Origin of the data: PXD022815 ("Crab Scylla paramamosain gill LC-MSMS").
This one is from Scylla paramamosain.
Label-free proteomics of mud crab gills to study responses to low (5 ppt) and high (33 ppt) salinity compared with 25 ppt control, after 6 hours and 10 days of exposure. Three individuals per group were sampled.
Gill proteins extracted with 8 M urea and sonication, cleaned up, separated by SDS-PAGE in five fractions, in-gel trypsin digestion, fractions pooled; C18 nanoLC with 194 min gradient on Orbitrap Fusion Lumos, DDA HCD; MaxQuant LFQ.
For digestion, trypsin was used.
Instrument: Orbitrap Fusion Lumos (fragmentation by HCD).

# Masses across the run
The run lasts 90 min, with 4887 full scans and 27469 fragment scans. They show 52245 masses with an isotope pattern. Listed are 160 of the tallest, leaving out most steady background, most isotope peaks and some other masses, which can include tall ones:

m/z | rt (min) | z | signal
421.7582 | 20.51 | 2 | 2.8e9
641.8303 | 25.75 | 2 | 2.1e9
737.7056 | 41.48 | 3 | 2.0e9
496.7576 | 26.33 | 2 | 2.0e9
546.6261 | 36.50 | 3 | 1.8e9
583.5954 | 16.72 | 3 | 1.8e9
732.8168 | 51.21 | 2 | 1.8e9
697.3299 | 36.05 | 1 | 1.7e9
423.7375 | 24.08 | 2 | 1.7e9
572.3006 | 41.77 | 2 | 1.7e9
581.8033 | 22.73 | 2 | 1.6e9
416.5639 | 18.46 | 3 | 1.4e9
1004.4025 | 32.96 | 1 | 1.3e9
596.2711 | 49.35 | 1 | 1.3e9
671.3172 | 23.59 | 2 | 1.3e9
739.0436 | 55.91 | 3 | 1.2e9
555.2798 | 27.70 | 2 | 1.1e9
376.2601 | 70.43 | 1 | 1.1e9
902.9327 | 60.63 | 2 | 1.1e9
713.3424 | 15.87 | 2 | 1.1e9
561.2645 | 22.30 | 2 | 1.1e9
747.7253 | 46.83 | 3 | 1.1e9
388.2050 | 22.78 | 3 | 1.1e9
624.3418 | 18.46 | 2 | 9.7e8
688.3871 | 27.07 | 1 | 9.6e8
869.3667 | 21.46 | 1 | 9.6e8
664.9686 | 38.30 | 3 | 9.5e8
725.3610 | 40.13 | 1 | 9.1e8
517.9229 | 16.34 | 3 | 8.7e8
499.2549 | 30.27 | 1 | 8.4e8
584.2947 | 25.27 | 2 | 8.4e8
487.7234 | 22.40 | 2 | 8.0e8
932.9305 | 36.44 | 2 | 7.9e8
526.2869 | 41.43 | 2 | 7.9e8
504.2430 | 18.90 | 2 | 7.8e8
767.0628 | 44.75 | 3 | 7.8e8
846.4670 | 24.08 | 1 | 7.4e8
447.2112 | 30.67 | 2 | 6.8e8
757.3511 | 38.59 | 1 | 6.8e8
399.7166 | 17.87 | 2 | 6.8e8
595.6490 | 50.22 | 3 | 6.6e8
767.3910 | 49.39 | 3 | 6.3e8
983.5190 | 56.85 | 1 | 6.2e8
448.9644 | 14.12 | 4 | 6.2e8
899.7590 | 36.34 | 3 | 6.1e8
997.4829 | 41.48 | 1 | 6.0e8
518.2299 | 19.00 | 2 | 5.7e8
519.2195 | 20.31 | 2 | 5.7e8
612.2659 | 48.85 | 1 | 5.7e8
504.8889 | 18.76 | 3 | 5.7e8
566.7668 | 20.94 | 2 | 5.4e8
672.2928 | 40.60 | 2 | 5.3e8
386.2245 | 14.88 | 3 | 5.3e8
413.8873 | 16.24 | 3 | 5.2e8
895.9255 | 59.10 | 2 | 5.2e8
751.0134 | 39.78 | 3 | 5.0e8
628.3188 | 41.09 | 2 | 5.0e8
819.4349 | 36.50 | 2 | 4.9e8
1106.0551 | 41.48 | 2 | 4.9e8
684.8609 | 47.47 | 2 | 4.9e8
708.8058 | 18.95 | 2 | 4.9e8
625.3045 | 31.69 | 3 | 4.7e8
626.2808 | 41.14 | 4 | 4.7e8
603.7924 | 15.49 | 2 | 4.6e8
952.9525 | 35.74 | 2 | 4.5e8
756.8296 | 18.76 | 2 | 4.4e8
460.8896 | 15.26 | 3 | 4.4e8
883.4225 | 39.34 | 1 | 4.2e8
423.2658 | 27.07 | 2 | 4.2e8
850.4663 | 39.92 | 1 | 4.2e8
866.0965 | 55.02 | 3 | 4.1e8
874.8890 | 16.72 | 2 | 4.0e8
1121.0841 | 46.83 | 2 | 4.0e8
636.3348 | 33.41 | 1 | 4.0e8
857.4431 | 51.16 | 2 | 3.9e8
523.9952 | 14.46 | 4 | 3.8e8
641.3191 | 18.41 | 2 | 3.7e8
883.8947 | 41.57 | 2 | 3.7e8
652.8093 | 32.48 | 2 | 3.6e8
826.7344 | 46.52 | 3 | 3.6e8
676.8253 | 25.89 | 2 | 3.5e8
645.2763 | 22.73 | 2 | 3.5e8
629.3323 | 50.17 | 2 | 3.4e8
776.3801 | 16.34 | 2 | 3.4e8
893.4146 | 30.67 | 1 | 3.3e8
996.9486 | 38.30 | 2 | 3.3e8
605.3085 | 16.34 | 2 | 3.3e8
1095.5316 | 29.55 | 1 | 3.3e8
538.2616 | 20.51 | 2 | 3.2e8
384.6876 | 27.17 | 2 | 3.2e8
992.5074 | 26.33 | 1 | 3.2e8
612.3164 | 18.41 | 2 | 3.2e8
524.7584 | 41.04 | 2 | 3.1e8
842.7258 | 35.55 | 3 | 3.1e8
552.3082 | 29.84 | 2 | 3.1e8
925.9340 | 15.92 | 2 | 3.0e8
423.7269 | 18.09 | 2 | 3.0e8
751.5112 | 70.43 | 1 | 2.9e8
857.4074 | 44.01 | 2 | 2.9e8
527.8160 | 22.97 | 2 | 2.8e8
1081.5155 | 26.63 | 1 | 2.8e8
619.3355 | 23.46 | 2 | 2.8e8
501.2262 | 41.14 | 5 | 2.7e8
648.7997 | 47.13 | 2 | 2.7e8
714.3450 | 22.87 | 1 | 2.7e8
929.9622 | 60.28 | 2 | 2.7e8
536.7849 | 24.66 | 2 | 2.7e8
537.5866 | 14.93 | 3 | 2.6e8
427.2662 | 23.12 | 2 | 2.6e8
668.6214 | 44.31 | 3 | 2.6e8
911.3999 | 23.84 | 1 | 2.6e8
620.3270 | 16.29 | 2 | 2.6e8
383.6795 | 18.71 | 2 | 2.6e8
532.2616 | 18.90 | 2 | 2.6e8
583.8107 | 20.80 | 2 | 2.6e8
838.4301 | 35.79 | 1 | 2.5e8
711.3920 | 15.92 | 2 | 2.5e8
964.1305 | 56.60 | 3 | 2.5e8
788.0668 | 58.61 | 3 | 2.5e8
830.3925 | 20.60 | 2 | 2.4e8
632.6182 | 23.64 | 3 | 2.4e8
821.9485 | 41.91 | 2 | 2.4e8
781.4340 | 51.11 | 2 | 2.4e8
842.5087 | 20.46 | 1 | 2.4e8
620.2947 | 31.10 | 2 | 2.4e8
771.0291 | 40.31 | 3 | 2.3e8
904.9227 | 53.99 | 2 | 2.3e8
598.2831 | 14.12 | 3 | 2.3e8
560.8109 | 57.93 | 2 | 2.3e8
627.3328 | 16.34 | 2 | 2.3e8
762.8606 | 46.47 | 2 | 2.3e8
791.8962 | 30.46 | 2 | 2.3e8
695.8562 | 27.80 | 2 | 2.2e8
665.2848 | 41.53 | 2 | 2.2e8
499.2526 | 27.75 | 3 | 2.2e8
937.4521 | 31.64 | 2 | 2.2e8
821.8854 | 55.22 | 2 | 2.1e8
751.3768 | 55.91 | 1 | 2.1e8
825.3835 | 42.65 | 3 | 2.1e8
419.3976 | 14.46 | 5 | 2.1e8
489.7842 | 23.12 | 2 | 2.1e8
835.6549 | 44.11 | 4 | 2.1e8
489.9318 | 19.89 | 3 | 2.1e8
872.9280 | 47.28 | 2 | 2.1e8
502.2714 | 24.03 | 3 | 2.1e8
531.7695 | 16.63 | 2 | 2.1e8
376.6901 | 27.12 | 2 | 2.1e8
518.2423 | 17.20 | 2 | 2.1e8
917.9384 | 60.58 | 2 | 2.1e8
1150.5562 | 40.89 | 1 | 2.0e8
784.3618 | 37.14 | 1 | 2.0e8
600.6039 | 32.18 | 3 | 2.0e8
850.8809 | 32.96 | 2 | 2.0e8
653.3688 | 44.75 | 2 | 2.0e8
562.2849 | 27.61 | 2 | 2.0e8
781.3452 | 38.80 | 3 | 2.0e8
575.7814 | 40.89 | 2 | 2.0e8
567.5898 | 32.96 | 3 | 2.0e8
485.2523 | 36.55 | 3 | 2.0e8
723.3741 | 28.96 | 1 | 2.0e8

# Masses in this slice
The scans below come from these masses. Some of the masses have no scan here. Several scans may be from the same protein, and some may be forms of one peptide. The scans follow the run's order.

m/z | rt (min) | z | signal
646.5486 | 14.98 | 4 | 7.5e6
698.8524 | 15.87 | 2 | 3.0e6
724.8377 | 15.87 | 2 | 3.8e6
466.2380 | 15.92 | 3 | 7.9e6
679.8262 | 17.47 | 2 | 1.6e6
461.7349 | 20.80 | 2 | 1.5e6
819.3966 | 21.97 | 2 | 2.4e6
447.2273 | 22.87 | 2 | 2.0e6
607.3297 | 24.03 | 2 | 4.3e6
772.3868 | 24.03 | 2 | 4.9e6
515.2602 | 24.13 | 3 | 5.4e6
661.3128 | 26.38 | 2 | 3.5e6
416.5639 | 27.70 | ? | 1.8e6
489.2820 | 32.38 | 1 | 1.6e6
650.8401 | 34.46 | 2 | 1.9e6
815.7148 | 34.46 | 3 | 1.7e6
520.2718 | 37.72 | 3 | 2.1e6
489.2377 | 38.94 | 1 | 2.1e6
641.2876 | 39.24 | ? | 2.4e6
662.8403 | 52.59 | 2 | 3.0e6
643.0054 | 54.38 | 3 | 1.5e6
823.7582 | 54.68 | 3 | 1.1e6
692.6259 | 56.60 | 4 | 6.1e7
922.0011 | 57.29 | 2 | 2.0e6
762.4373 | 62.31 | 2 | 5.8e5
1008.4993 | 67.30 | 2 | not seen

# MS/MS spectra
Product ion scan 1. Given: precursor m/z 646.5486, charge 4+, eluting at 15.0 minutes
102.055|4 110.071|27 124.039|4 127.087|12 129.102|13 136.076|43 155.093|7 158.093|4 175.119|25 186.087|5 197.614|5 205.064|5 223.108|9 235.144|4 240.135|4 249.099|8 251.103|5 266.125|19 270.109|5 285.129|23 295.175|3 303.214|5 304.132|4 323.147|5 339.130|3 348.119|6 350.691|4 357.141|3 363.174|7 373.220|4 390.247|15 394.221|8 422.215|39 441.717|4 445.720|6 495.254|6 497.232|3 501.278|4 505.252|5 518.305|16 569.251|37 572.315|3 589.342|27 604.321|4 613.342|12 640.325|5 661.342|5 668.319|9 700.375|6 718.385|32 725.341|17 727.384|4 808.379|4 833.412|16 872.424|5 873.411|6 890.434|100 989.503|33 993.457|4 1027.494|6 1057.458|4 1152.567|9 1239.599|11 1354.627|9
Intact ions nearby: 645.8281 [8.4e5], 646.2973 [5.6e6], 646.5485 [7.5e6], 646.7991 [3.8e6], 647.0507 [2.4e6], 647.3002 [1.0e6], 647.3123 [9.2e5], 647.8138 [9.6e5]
Peak labels: no assignments
Putative peptide: no confident match

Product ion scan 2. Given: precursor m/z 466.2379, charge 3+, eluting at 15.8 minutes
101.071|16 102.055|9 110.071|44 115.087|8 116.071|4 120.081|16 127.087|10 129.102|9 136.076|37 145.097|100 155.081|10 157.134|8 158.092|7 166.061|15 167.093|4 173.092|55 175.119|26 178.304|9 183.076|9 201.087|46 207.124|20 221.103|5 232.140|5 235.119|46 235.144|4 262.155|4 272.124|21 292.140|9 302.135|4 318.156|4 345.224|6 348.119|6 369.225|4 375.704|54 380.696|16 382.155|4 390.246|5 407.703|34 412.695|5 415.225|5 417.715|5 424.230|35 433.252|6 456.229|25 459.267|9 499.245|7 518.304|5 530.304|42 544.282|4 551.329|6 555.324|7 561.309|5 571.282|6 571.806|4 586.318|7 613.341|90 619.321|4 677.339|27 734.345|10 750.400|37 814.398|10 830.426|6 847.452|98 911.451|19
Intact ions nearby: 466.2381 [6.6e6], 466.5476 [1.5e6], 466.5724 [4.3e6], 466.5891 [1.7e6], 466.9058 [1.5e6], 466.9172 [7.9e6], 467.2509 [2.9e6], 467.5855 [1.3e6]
Peak labels: 102.055 -> immonium E; 110.071 -> immonium H; 145.097 -> a2; 155.081 -> b2-H2O; 158.092 -> y1-NH3; 173.092 -> b2; 175.119 -> y1; 232.140 -> y2; 272.124 -> internal-AEA; 302.135 -> b3; 345.224 -> y3; 375.704 -> y7-CH4SO++; 382.155 -> internal-PHM[+15.9949]; 407.703 -> y7++; 424.230 -> y8-CH4SO++; 456.229 -> y8++; 459.267 -> y4; 530.304 -> y5; 613.341 -> y6-CH4SO; 677.339 -> y6; 750.400 -> y7-CH4SO; 814.398 -> y7; 847.452 -> y8-CH4SO; 911.451 -> y8
Putative peptide: TAEALPHM[+15.9949]ANLGR - confident, 99%
Protein: Prostaglandin reductase 1 (O3P69_013575, A0AAW0SNL2)

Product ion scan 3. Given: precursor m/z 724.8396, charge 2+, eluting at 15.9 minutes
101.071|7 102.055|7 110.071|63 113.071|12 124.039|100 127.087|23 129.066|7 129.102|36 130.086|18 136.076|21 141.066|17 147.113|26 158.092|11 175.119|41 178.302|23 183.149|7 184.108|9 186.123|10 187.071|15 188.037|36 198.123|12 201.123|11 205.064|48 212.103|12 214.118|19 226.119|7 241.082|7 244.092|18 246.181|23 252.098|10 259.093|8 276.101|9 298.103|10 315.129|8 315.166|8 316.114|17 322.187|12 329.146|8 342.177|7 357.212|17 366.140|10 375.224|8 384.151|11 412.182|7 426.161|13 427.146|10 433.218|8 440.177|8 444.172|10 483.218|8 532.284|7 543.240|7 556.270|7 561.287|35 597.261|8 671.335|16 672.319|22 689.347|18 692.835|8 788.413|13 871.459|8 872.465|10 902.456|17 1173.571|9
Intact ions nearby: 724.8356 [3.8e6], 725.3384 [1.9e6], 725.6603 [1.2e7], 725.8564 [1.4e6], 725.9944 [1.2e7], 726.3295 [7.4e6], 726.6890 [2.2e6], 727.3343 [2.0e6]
Peak labels: 101.071 -> immonium Q; 102.055 -> immonium E; 129.102 -> y1-H2O; 130.086 -> y1-NH3; 141.066 -> b2-CH4SO; 147.113 -> y1; 205.064 -> b2; 212.103 -> b3-CH4SO; 244.092 -> internal-AGD; 246.181 -> y2; 276.101 -> b3; 298.103 -> internal-GEE-H2O; 315.129 -> internal-QGE; 316.114 -> internal-GEE; 329.146 -> internal-DVN; 342.177 -> internal-NVQ; 357.212 -> y3-H2O; 375.224 -> y3; 384.151 -> b5-CH4SO; 444.172 -> internal-QGEE; 483.218 -> b6-CH4SO; 561.287 -> y5; 597.261 -> b7-CH4SO; 671.335 -> y6-H2O; 672.319 -> y6-NH3; 689.347 -> y6; 692.835 -> p-CH4SO++; 788.413 -> y7; 902.456 -> y8; 1173.571 -> y11
Putative peptide: GM[+15.9949]AGDVNVQGEEVK - confident, 99%
Protein: Fructose-1,6-bisphosphatase isozyme 2 (FBP, A0A5B9RF27)

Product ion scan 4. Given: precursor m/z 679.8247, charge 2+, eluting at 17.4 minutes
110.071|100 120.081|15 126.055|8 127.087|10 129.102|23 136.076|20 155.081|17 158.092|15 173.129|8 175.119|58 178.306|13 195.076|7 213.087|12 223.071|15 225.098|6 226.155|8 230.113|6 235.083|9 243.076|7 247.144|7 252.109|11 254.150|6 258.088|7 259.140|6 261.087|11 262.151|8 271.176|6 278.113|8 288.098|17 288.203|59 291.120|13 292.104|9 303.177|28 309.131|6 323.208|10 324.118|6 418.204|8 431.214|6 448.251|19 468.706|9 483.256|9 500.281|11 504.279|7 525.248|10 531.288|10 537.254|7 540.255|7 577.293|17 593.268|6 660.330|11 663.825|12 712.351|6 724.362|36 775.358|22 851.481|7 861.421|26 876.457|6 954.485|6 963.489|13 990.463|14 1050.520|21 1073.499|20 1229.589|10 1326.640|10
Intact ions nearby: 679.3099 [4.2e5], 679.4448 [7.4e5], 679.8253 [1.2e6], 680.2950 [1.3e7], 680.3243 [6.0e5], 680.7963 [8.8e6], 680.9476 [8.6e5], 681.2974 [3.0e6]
Peak labels: 110.071 -> immonium H; 120.081 -> immonium F; 158.092 -> y1-NH3; 175.119 -> y1; 271.176 -> y2-NH3; 288.203 -> y2; 291.120 -> b3-H2O; 292.104 -> b3-NH3; 309.131 -> b3; 483.256 -> y4-NH3; 500.281 -> y4; 876.457 -> y7; 963.489 -> y8; 1050.520 -> y9
Putative peptide: GNHSSTQFPDLR - confident, 99%
Protein: Malate dehydrogenase (O3P69_013232, A0AAW0TZ56)

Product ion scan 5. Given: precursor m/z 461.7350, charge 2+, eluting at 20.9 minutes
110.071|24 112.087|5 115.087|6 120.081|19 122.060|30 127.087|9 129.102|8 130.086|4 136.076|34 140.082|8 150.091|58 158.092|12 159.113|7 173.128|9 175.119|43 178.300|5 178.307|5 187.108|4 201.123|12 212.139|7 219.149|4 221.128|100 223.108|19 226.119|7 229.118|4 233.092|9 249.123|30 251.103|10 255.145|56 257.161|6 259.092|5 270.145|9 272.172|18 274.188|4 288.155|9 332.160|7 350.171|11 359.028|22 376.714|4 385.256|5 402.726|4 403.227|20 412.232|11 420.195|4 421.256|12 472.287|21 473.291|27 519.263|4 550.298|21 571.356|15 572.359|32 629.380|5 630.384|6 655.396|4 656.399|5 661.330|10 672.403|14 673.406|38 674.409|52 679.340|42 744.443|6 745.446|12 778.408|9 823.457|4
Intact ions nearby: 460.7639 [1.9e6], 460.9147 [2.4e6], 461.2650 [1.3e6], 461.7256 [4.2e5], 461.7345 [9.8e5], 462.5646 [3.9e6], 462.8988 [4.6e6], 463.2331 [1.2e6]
Peak labels: 112.087 -> immonium R-NH3; 120.081 -> immonium F; 158.092 -> y1-NH3; 175.119 -> y1; 226.119 -> b3-H2O; 257.161 -> y2-NH3; 274.188 -> y2; 421.256 -> y3; 550.298 -> y4; 661.330 -> y5-H2O; 679.340 -> y5; 778.408 -> y6
Putative peptide: GSVEEFVR - confident, 99%
Protein: Formimidoyltransferase-cyclodeaminase (O3P69_009596, A0AAW0SUM1)

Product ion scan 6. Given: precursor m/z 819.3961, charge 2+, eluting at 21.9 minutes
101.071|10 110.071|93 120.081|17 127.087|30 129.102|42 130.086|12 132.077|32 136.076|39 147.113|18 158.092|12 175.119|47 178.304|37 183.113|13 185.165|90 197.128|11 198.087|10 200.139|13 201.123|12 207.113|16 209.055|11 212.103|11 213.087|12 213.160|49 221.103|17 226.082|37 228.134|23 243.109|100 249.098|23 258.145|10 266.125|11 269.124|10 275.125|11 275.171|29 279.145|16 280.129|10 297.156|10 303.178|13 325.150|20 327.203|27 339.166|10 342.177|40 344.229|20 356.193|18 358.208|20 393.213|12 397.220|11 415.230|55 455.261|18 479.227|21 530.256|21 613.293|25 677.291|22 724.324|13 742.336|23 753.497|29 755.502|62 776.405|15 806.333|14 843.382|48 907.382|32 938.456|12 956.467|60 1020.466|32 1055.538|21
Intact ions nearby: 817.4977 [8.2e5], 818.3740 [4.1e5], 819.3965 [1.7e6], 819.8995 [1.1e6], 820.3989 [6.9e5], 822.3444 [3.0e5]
Peak labels: 101.071 -> immonium Q; 129.102 -> y1-H2O; 130.086 -> y1-NH3; 147.113 -> y1; 185.165 -> a2; 200.139 -> y2-H2O; 201.123 -> y2-NH3; 213.160 -> b2; 258.145 -> y3-NH3; 275.171 -> y3; 327.203 -> b3; 358.208 -> y4-CH4SO; 415.230 -> y5-CH4SO; 455.261 -> b4; 479.227 -> y5; 530.256 -> y6-CH4SO; 677.291 -> y7-CH4SO; 806.333 -> y8-CH4SO; 907.382 -> y9-CH4SO; 1020.466 -> y10-CH4SO
Putative peptide: VINQVLTEM[+15.9949]DGM[+15.9949]GAK - probable, 90%
Protein: vesicle-fusing ATPase (O3P69_012984, A0AAW0TRK6)

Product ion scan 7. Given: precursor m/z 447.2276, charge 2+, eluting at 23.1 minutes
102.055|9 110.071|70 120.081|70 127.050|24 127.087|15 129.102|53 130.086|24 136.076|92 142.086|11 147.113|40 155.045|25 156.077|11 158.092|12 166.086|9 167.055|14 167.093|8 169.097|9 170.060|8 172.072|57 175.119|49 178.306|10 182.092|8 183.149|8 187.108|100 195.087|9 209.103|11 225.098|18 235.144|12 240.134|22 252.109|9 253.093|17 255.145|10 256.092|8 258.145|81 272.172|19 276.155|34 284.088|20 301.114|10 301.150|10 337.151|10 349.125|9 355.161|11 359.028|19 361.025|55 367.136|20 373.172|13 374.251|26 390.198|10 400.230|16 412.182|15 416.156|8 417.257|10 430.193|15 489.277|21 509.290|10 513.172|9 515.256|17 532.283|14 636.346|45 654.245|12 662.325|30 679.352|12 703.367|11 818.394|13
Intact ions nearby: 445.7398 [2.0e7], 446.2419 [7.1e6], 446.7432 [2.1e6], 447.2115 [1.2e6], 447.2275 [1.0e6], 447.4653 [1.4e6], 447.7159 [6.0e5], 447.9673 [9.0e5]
Peak labels: 120.081 -> immonium F; 158.092 -> y1-NH3; 175.119 -> y1; 187.108 -> a2; 400.230 -> y3-NH3; 417.257 -> y3; 515.256 -> y4-NH3; 532.283 -> y4; 662.325 -> y5-NH3; 679.352 -> y5
Putative peptide: DVFDK[+43.0058]AR - likely, 70%; something else - unlikely, 30%
Protein: vesicle-fusing ATPase (O3P69_012984, A0AAW0TRK6), if the peptide is right

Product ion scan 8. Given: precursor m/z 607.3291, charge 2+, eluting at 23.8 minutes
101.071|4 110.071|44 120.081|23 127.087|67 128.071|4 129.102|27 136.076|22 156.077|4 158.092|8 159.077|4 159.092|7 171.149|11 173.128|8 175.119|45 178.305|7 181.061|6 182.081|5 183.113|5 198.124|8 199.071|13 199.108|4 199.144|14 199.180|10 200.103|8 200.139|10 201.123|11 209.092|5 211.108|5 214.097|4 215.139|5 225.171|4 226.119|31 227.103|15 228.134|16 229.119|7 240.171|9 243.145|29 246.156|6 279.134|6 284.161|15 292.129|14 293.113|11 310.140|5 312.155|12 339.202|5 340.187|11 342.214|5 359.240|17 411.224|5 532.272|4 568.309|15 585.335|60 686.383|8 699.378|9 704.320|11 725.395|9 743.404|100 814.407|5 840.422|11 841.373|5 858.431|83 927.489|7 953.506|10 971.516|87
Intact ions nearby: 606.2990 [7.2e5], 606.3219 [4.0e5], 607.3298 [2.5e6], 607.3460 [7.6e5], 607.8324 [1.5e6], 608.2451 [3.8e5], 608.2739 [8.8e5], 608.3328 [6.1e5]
Peak labels: 158.092 -> y1-NH3; 159.077 -> internal-GT; 175.119 -> y1; 199.108 -> internal-TP; 201.123 -> internal-LD-CO; 209.092 -> internal-PE-H2O; 226.119 -> b2-NH3; 227.103 -> internal-PE; 229.119 -> internal-LD; 243.145 -> b2; 246.156 -> y2; 339.202 -> b3-NH3; 340.187 -> internal-PEL; 342.214 -> y3-NH3; 359.240 -> y3; 411.224 -> internal-PELA; 568.309 -> y5-NH3; 585.335 -> y5; 686.383 -> y6; 725.395 -> y7-H2O; 743.404 -> y7; 840.422 -> y8-H2O; 858.431 -> y8; 953.506 -> y9-H2O; 971.516 -> y9
Putative peptide: AK[+43.0058]LDGTPELAR - likely, 65%; [+43.0058]-AKLDGTPELAR - unlikely, 20%
Protein: Isocitrate dehydrogenase [NADP] (O3P69_013028, A0AAW0TS96)

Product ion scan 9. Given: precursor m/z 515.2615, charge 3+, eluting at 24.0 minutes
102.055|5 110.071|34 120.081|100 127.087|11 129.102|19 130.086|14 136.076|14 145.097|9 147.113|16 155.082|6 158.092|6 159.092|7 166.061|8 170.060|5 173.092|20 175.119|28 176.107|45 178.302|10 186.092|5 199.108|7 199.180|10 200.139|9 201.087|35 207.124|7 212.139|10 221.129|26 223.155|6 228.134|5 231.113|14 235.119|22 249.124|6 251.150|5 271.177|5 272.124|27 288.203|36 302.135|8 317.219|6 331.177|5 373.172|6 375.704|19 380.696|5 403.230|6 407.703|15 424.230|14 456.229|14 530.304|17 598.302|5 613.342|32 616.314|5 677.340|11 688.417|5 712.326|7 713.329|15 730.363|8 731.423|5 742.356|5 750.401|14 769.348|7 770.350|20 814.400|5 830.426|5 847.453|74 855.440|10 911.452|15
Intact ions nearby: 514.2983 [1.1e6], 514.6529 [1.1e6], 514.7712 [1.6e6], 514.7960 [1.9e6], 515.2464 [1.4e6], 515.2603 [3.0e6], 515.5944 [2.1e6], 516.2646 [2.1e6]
Relative to scan 2, this peptide measures about 147.07 Da heavier. The peaks in common include scan 2's y1, y5, y6, y7, y7++, y8 and y8++.
Peak labels: 102.055 -> immonium E; 110.071 -> immonium H; 120.081 -> immonium F; 158.092 -> y1-NH3; 175.119 -> y1; 221.129 -> a2; 231.113 -> b2-H2O; 249.124 -> b2; 272.124 -> internal-AEA; 302.135 -> internal-TAE; 373.172 -> internal-TAEA; 375.704 -> y7-CH4SO++; 407.703 -> y7++; 424.230 -> y8-CH4SO++; 456.229 -> y8++; 530.304 -> y5; 613.342 -> y6-CH4SO; 677.340 -> y6; 750.401 -> y7-CH4SO; 814.400 -> y7; 847.453 -> y8-CH4SO; 911.452 -> y8
Putative peptide: FTAEALPHM[+15.9949]ANLGR - probable, 90%
Protein: Prostaglandin reductase 1 (O3P69_013575, A0AAW0SNL2)

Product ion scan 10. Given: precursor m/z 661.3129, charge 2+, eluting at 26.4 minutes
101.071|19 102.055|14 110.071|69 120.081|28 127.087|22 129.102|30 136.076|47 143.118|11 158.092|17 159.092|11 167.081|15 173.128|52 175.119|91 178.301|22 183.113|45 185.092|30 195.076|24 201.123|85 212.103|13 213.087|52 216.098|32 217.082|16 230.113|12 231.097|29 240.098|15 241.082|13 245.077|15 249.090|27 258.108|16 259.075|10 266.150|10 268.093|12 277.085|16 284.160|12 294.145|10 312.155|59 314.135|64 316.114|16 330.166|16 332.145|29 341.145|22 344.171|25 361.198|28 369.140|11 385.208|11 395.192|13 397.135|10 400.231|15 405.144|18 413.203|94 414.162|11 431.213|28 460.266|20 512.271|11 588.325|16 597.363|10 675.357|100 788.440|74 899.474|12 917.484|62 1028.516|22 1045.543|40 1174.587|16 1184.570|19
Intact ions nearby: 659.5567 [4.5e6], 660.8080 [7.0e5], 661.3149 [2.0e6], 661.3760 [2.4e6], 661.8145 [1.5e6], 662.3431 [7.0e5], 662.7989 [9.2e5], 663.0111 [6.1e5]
Peak labels: 101.071 -> immonium Q; 102.055 -> immonium E; 158.092 -> y1-NH3; 159.092 -> immonium W; 175.119 -> y1; 213.087 -> b2-CH4SO; 249.090 -> a2; 259.075 -> b2-H2O; 277.085 -> b2; 312.155 -> internal-EIS-H2O; 330.166 -> internal-EIS; 341.145 -> b3-CH4SO; 344.171 -> y2-NH3; 361.198 -> y2; 405.144 -> b3; 460.266 -> y3; 588.325 -> y4; 675.357 -> y5; 788.440 -> y6; 899.474 -> y7-H2O; 917.484 -> y7; 1028.516 -> y8-NH3; 1045.543 -> y8; 1174.587 -> y9
Putative peptide: M[+15.9949]EQEISQVWR - confident, 99%
Protein: Uncharacterized protein (O3P69_015773, A0AAW0T7H2)

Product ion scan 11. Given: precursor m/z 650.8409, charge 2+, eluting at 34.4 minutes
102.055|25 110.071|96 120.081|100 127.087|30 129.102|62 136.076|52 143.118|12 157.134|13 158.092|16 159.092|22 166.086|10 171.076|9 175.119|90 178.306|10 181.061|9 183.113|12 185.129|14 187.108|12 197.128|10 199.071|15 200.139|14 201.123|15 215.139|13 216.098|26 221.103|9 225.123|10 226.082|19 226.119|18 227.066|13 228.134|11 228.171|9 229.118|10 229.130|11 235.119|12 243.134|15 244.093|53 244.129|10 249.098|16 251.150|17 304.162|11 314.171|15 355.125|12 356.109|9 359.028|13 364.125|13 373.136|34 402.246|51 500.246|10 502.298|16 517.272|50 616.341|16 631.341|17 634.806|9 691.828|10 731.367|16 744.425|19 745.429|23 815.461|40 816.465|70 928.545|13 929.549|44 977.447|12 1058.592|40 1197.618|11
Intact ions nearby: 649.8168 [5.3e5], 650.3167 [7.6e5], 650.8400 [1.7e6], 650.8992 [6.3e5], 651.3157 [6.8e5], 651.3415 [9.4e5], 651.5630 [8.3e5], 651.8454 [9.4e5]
Peak labels: 102.055 -> immonium E; 158.092 -> y1-NH3; 175.119 -> y1; 216.098 -> a2; 226.082 -> b2-H2O; 227.066 -> b2-NH3; 244.093 -> b2; 304.162 -> y2; 314.171 -> internal-EIA; 355.125 -> b3-H2O; 356.109 -> b3-NH3; 373.136 -> b3; 502.298 -> y4; 631.341 -> y5; 744.425 -> y6; 815.461 -> y7; 928.545 -> y8
Putative peptide: NEEIAIEVVER - confident, 99%
Protein: Band 7 domain-containing protein (O3P69_015469, A0AAW0T799)

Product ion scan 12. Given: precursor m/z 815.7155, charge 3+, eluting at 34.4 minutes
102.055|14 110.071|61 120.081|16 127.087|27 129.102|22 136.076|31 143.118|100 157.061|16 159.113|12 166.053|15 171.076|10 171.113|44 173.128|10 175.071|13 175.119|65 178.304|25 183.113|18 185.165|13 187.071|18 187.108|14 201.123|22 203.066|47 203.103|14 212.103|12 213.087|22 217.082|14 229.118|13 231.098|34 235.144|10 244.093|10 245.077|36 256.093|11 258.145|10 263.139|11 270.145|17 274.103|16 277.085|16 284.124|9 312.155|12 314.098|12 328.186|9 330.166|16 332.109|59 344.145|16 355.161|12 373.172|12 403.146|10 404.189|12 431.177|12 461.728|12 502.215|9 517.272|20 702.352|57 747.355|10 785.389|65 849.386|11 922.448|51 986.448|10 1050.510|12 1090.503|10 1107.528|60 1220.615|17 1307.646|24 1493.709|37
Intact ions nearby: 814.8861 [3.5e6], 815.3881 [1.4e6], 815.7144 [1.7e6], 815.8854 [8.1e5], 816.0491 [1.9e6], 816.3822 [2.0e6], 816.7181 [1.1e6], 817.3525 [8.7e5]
Peak labels: 102.055 -> immonium E; 110.071 -> immonium H; 143.118 -> a2; 171.113 -> b2; 175.119 -> y1; 256.093 -> internal-GES-H2O; 258.145 -> b3; 274.103 -> internal-GES; 312.155 -> internal-EVT-H2O; 314.098 -> internal-SDE-H2O; 330.166 -> internal-EVT; 332.109 -> internal-SDE; 344.145 -> internal-DEV; 355.161 -> b4-H2O; 373.172 -> b4; 404.189 -> y3; 431.177 -> internal-VSDE; 502.215 -> b5; 517.272 -> y4; 702.352 -> y6; 785.389 -> y7-CH4SO; 849.386 -> y7; 922.448 -> y8-CH4SO; 986.448 -> y8; 1050.510 -> y9-CH4SO; 1107.528 -> y10-CH4SO; 1220.615 -> y11-CH4SO; 1307.646 -> y12-CH4SO; 1493.709 -> y14-CH4SO
Putative peptide: AVSDEVTSVGESLGQHM[+15.9949]GQLNDR - probable, 90%
Protein: Uncharacterized protein (O3P69_015773, A0AAW0T7H2)

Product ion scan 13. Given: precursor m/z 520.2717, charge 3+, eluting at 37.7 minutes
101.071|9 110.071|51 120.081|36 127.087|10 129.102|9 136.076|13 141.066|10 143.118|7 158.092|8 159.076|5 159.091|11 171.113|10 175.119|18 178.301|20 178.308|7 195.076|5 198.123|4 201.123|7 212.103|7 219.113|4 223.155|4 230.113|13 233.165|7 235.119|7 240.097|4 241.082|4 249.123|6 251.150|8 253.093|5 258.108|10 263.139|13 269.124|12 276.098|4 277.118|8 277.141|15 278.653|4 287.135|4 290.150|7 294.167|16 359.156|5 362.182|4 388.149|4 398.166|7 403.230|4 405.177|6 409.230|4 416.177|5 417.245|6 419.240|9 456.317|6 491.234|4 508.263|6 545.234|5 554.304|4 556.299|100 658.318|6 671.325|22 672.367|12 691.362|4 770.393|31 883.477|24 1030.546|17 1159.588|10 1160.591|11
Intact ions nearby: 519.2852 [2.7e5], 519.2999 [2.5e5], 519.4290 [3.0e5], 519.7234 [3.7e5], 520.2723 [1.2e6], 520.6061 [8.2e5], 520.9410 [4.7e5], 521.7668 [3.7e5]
Peak labels: 101.071 -> immonium Q; 110.071 -> immonium H; 120.081 -> immonium F; 141.066 -> internal-GT-H2O; 143.118 -> a2; 159.076 -> internal-GT; 171.113 -> b2; 212.103 -> internal-TQ-H2O; 230.113 -> internal-TQ; 240.097 -> internal-QE-H2O; 249.123 -> internal-EF-CO; 253.093 -> internal-DH; 258.108 -> internal-QE; 263.139 -> y2; 269.124 -> internal-GTQ-H2O; 277.118 -> internal-EF; 278.653 -> y4++; 287.135 -> internal-GTQ; 294.167 -> internal-HR; 359.156 -> internal-TQE; 405.177 -> internal-QEF; 416.177 -> internal-GTQE; 419.240 -> y3; 508.263 -> internal-VDHR; 556.299 -> y4; 658.318 -> b6-H2O; 671.325 -> y5; 770.393 -> y6; 883.477 -> y7; 1030.546 -> y8; 1159.588 -> y9; 1160.591 -> y9 13C
Putative peptide: IGTQEFIVDHRPF - confident, 99%
Protein: phosphoglucomutase (alpha-D-glucose-1,6-bisphosphate-dependent) (O3P69_006281, A0AAW0U1Y4)

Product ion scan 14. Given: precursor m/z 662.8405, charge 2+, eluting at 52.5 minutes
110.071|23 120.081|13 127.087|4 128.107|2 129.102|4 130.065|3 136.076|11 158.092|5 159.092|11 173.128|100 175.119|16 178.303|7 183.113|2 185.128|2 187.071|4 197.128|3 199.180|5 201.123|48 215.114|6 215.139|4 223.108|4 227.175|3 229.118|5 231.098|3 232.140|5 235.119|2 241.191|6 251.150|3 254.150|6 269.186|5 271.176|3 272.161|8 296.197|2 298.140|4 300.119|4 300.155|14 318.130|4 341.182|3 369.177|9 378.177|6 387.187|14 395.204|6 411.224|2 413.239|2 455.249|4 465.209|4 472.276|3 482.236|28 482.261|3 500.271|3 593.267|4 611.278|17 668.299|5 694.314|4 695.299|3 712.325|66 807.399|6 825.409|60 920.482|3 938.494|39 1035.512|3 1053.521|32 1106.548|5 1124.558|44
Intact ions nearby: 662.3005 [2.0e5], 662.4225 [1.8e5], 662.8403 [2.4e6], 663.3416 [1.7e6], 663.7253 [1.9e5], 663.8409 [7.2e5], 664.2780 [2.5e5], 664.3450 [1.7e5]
Peak labels: 110.071 -> immonium H; 158.092 -> y1-NH3; 159.092 -> immonium W; 173.128 -> a2; 175.119 -> y1; 183.113 -> b2-H2O; 187.071 -> internal-AD; 201.123 -> b2; 254.150 -> b3-H2O; 272.161 -> b3; 369.177 -> b4-H2O; 387.187 -> b4; 920.482 -> y7-H2O; 938.494 -> y7; 1053.521 -> b9; 1106.548 -> y9-H2O; 1124.558 -> y9
Putative peptide: TVADSWKHQPR - likely, 65%; something else - unlikely, 35%
Protein: Uncharacterized protein (O3P69_001232, A0AAW0US27), if the peptide is right

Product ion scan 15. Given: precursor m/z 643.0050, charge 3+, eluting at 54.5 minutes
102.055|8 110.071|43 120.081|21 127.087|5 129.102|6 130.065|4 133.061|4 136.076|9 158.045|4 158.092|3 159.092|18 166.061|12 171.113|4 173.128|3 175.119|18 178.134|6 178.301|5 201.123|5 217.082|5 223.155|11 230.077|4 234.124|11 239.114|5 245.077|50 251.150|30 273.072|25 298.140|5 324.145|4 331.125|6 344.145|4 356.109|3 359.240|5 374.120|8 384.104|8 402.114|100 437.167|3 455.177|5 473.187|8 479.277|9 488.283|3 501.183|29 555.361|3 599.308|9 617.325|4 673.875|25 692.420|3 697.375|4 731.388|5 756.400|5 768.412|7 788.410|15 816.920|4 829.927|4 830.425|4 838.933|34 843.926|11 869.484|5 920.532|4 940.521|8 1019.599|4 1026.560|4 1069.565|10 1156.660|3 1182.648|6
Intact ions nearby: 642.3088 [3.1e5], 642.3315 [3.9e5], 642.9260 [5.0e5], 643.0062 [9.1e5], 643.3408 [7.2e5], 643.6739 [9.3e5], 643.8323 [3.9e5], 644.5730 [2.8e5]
Peak labels: 102.055 -> immonium E; 110.071 -> immonium H; 120.081 -> immonium F; 158.092 -> y1-NH3; 175.119 -> y1; 223.155 -> a2; 251.150 -> b2; 331.125 -> internal-TND; 359.240 -> y3; 479.277 -> y8++; 488.283 -> y4; 599.308 -> y5-H2O; 617.325 -> y5; 673.875 -> y11++; 731.388 -> y12++; 756.400 -> y6-NH3; 788.410 -> y13++; 829.927 -> y14-H2O++; 830.425 -> y14-NH3++; 838.933 -> y14++; 869.484 -> y7-NH3; 940.521 -> y8-NH3; 1069.565 -> y9-NH3; 1182.648 -> y10-NH3
Putative peptide: LHTNDFLEAIREELAR - confident, 99%
Protein: Isocitrate dehydrogenase [NADP] (O3P69_013028, A0AAW0TS96)

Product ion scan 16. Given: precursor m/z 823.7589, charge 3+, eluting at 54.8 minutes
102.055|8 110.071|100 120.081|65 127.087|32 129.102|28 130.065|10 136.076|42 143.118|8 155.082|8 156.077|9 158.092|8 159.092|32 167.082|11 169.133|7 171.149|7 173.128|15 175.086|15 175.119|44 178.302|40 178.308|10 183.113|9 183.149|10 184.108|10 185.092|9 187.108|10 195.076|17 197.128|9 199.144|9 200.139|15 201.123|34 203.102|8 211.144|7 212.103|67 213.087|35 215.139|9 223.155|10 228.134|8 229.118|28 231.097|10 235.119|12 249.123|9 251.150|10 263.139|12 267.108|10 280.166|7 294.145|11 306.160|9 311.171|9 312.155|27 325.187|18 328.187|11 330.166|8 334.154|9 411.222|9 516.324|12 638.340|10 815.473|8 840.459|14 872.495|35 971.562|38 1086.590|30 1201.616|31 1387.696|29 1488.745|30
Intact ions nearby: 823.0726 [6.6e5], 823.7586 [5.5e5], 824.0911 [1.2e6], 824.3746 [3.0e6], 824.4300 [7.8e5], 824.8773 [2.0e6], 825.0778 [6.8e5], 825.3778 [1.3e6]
Peak labels: 102.055 -> a1; 158.092 -> y1-NH3; 159.092 -> immonium W; 175.119 -> y1; 203.102 -> a2; 213.087 -> b2-H2O; 228.134 -> internal-GGL; 231.097 -> b2; 311.171 -> internal-VPN; 312.155 -> b3-H2O; 325.187 -> internal-PNI; 328.187 -> internal-VVE; 330.166 -> b3; 411.222 -> b4-H2O; 516.324 -> y4; 815.473 -> y7; 872.495 -> y8; 971.562 -> y9; 1086.590 -> y10; 1201.616 -> y11; 1387.696 -> y12; 1488.745 -> y13
Putative peptide: ETVVEVPNITWDDVGGLENVKR - confident, 99%
Protein: vesicle-fusing ATPase (O3P69_012984, A0AAW0TRK6)

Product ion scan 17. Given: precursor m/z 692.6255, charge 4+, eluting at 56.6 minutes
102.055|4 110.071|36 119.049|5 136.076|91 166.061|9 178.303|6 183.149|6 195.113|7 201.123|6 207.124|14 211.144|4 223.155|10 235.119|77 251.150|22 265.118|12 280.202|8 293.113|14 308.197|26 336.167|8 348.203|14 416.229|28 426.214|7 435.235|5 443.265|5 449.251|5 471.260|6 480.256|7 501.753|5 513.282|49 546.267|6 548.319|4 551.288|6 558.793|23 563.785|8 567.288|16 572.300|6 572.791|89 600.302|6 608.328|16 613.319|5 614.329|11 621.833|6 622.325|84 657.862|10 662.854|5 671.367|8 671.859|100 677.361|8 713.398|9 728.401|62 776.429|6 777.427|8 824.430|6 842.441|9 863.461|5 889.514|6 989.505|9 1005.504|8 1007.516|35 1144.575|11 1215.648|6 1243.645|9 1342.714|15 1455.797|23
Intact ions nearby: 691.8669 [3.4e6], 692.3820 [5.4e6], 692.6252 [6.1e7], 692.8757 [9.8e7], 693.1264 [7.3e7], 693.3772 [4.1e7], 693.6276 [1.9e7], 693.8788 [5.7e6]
Peak labels: no assignments
Putative peptide: unknown

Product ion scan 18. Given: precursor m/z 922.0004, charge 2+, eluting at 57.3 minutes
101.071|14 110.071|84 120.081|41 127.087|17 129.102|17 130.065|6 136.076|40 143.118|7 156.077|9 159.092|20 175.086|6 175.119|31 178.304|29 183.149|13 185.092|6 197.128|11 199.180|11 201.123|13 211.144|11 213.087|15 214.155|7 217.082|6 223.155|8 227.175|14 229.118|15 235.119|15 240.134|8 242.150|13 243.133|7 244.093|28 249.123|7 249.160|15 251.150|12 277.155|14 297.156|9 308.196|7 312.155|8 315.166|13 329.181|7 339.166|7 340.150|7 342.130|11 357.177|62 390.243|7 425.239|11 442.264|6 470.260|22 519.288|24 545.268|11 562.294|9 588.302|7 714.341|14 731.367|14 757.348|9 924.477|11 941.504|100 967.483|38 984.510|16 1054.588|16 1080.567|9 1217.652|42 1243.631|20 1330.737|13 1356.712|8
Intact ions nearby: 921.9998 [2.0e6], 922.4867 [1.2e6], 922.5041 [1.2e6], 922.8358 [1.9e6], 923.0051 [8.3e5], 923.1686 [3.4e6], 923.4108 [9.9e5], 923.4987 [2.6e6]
Peak labels: no assignments
Putative peptide: no reliable match

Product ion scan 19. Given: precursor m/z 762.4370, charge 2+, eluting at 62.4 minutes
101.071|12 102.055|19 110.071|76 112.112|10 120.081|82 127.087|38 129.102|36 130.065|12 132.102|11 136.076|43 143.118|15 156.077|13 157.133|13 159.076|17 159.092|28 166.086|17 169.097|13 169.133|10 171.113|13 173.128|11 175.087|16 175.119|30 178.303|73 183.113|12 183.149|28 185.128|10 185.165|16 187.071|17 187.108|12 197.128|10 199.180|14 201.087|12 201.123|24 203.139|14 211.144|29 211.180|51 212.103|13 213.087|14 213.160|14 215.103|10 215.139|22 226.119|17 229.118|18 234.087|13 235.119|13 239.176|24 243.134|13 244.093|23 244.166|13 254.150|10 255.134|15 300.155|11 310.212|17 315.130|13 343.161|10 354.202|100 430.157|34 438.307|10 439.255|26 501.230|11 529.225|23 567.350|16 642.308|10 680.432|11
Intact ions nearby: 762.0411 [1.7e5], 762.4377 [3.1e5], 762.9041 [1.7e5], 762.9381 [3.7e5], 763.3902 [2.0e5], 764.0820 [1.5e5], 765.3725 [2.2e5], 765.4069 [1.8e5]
Peak labels: 101.071 -> immonium Q; 102.055 -> immonium E; 132.102 -> y1; 159.076 -> a2; 185.128 -> y2-H2O; 187.071 -> b2; 203.139 -> y2; 315.130 -> b3; 430.157 -> b4; 501.230 -> a5; 529.225 -> b5; 642.308 -> b6
Putative peptide: DAQDVLKPLVEIAL - likely, 75%; something else - unlikely, 25%
Protein: phosphoglucomutase (alpha-D-glucose-1,6-bisphosphate-dependent) (O3P69_006281, A0AAW0U1Y4), if the peptide is right

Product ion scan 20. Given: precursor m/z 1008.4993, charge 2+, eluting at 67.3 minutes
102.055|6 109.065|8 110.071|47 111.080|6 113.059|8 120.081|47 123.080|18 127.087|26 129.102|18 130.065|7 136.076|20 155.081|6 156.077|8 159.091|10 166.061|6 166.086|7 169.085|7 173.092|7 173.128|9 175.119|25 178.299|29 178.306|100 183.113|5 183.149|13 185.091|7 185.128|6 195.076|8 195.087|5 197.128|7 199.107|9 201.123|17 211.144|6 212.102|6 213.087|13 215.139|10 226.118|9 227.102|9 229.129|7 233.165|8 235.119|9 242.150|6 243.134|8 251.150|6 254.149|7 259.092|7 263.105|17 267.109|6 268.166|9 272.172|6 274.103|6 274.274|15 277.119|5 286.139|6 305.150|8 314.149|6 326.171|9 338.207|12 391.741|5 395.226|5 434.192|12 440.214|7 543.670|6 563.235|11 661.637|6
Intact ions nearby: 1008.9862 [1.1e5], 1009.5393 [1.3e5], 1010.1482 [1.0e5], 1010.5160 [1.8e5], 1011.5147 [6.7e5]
Peak labels: no assignments
Putative peptide: unidentified

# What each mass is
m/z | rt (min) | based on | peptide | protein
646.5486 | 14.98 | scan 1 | no label | -
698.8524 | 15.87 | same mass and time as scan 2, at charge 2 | TAEALPHM[+15.9949]ANLGR | Prostaglandin reductase 1 (A0AAW0SNL2)
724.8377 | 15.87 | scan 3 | GM[+15.9949]AGDVNVQGEEVK | FBP
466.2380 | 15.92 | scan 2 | TAEALPHM[+15.9949]ANLGR | Prostaglandin reductase 1 (A0AAW0SNL2)
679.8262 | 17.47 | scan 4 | GNHSSTQFPDLR | Malate dehydrogenase (A0AAW0TZ56)
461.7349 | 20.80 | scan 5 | GSVEEFVR | Formimidoyltransferase-cyclodeaminase (A0AAW0SUM1)
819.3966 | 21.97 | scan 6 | VINQVLTEM[+15.9949]DGM[+15.9949]GAK | vesicle-fusing ATPase (A0AAW0TRK6)
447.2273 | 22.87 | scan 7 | DVFDK[+43.0058]AR (uncertain) | vesicle-fusing ATPase (A0AAW0TRK6), if the peptide is right
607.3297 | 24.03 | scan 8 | AK[+43.0058]LDGTPELAR (site uncertain) | Isocitrate dehydrogenase [NADP] (A0AAW0TS96)
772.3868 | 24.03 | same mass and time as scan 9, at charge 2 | FTAEALPHM[+15.9949]ANLGR | Prostaglandin reductase 1 (A0AAW0SNL2)
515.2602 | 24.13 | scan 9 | FTAEALPHM[+15.9949]ANLGR | Prostaglandin reductase 1 (A0AAW0SNL2)
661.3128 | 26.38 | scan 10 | M[+15.9949]EQEISQVWR | Uncharacterized protein (A0AAW0T7H2)
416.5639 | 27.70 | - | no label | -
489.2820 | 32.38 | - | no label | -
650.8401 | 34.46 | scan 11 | NEEIAIEVVER | Band 7 domain-containing protein (A0AAW0T799)
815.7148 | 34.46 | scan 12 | AVSDEVTSVGESLGQHM[+15.9949]GQLNDR | Uncharacterized protein (A0AAW0T7H2)
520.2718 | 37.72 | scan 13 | IGTQEFIVDHRPF | phosphoglucomutase (alpha-D-glucose-1,6-bisphosphate-dependent) (A0AAW0U1Y4)
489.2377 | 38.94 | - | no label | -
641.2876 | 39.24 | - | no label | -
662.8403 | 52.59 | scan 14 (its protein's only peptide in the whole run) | TVADSWKHQPR (uncertain) | Uncharacterized protein (A0AAW0US27), if the peptide is right (rests on one peptide)
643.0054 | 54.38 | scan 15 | LHTNDFLEAIREELAR | Isocitrate dehydrogenase [NADP] (A0AAW0TS96)
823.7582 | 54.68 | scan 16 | ETVVEVPNITWDDVGGLENVKR | vesicle-fusing ATPase (A0AAW0TRK6)
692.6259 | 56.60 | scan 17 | no label | -
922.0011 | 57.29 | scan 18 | no label | -
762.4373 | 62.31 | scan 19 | DAQDVLKPLVEIAL (uncertain) | phosphoglucomutase (alpha-D-glucose-1,6-bisphosphate-dependent) (A0AAW0U1Y4), if the peptide is right
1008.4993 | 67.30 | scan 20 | no label | -

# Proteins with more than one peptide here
- Scans 2 and 9: 2 peptides of Prostaglandin reductase 1 (O3P69_013575, A0AAW0SNL2). These scans cover residues 226-239 of its 336 residues.
- Scans 6 and 16: 2 peptides of vesicle-fusing ATPase (O3P69_012984, A0AAW0TRK6). These scans cover residues 501-522 and 635-649 of its 834 residues. Scan 7 may belong here too.
- Scans 8 and 15: 2 peptides of Isocitrate dehydrogenase [NADP] (O3P69_013028, A0AAW0TS96). These scans cover residues 384-394 and 432-447 of its 450 residues.
- Scans 10 and 12: 2 peptides of Uncharacterized protein (O3P69_015773, A0AAW0T7H2). These scans cover residues 64-86 and 340-349 of its 476 residues.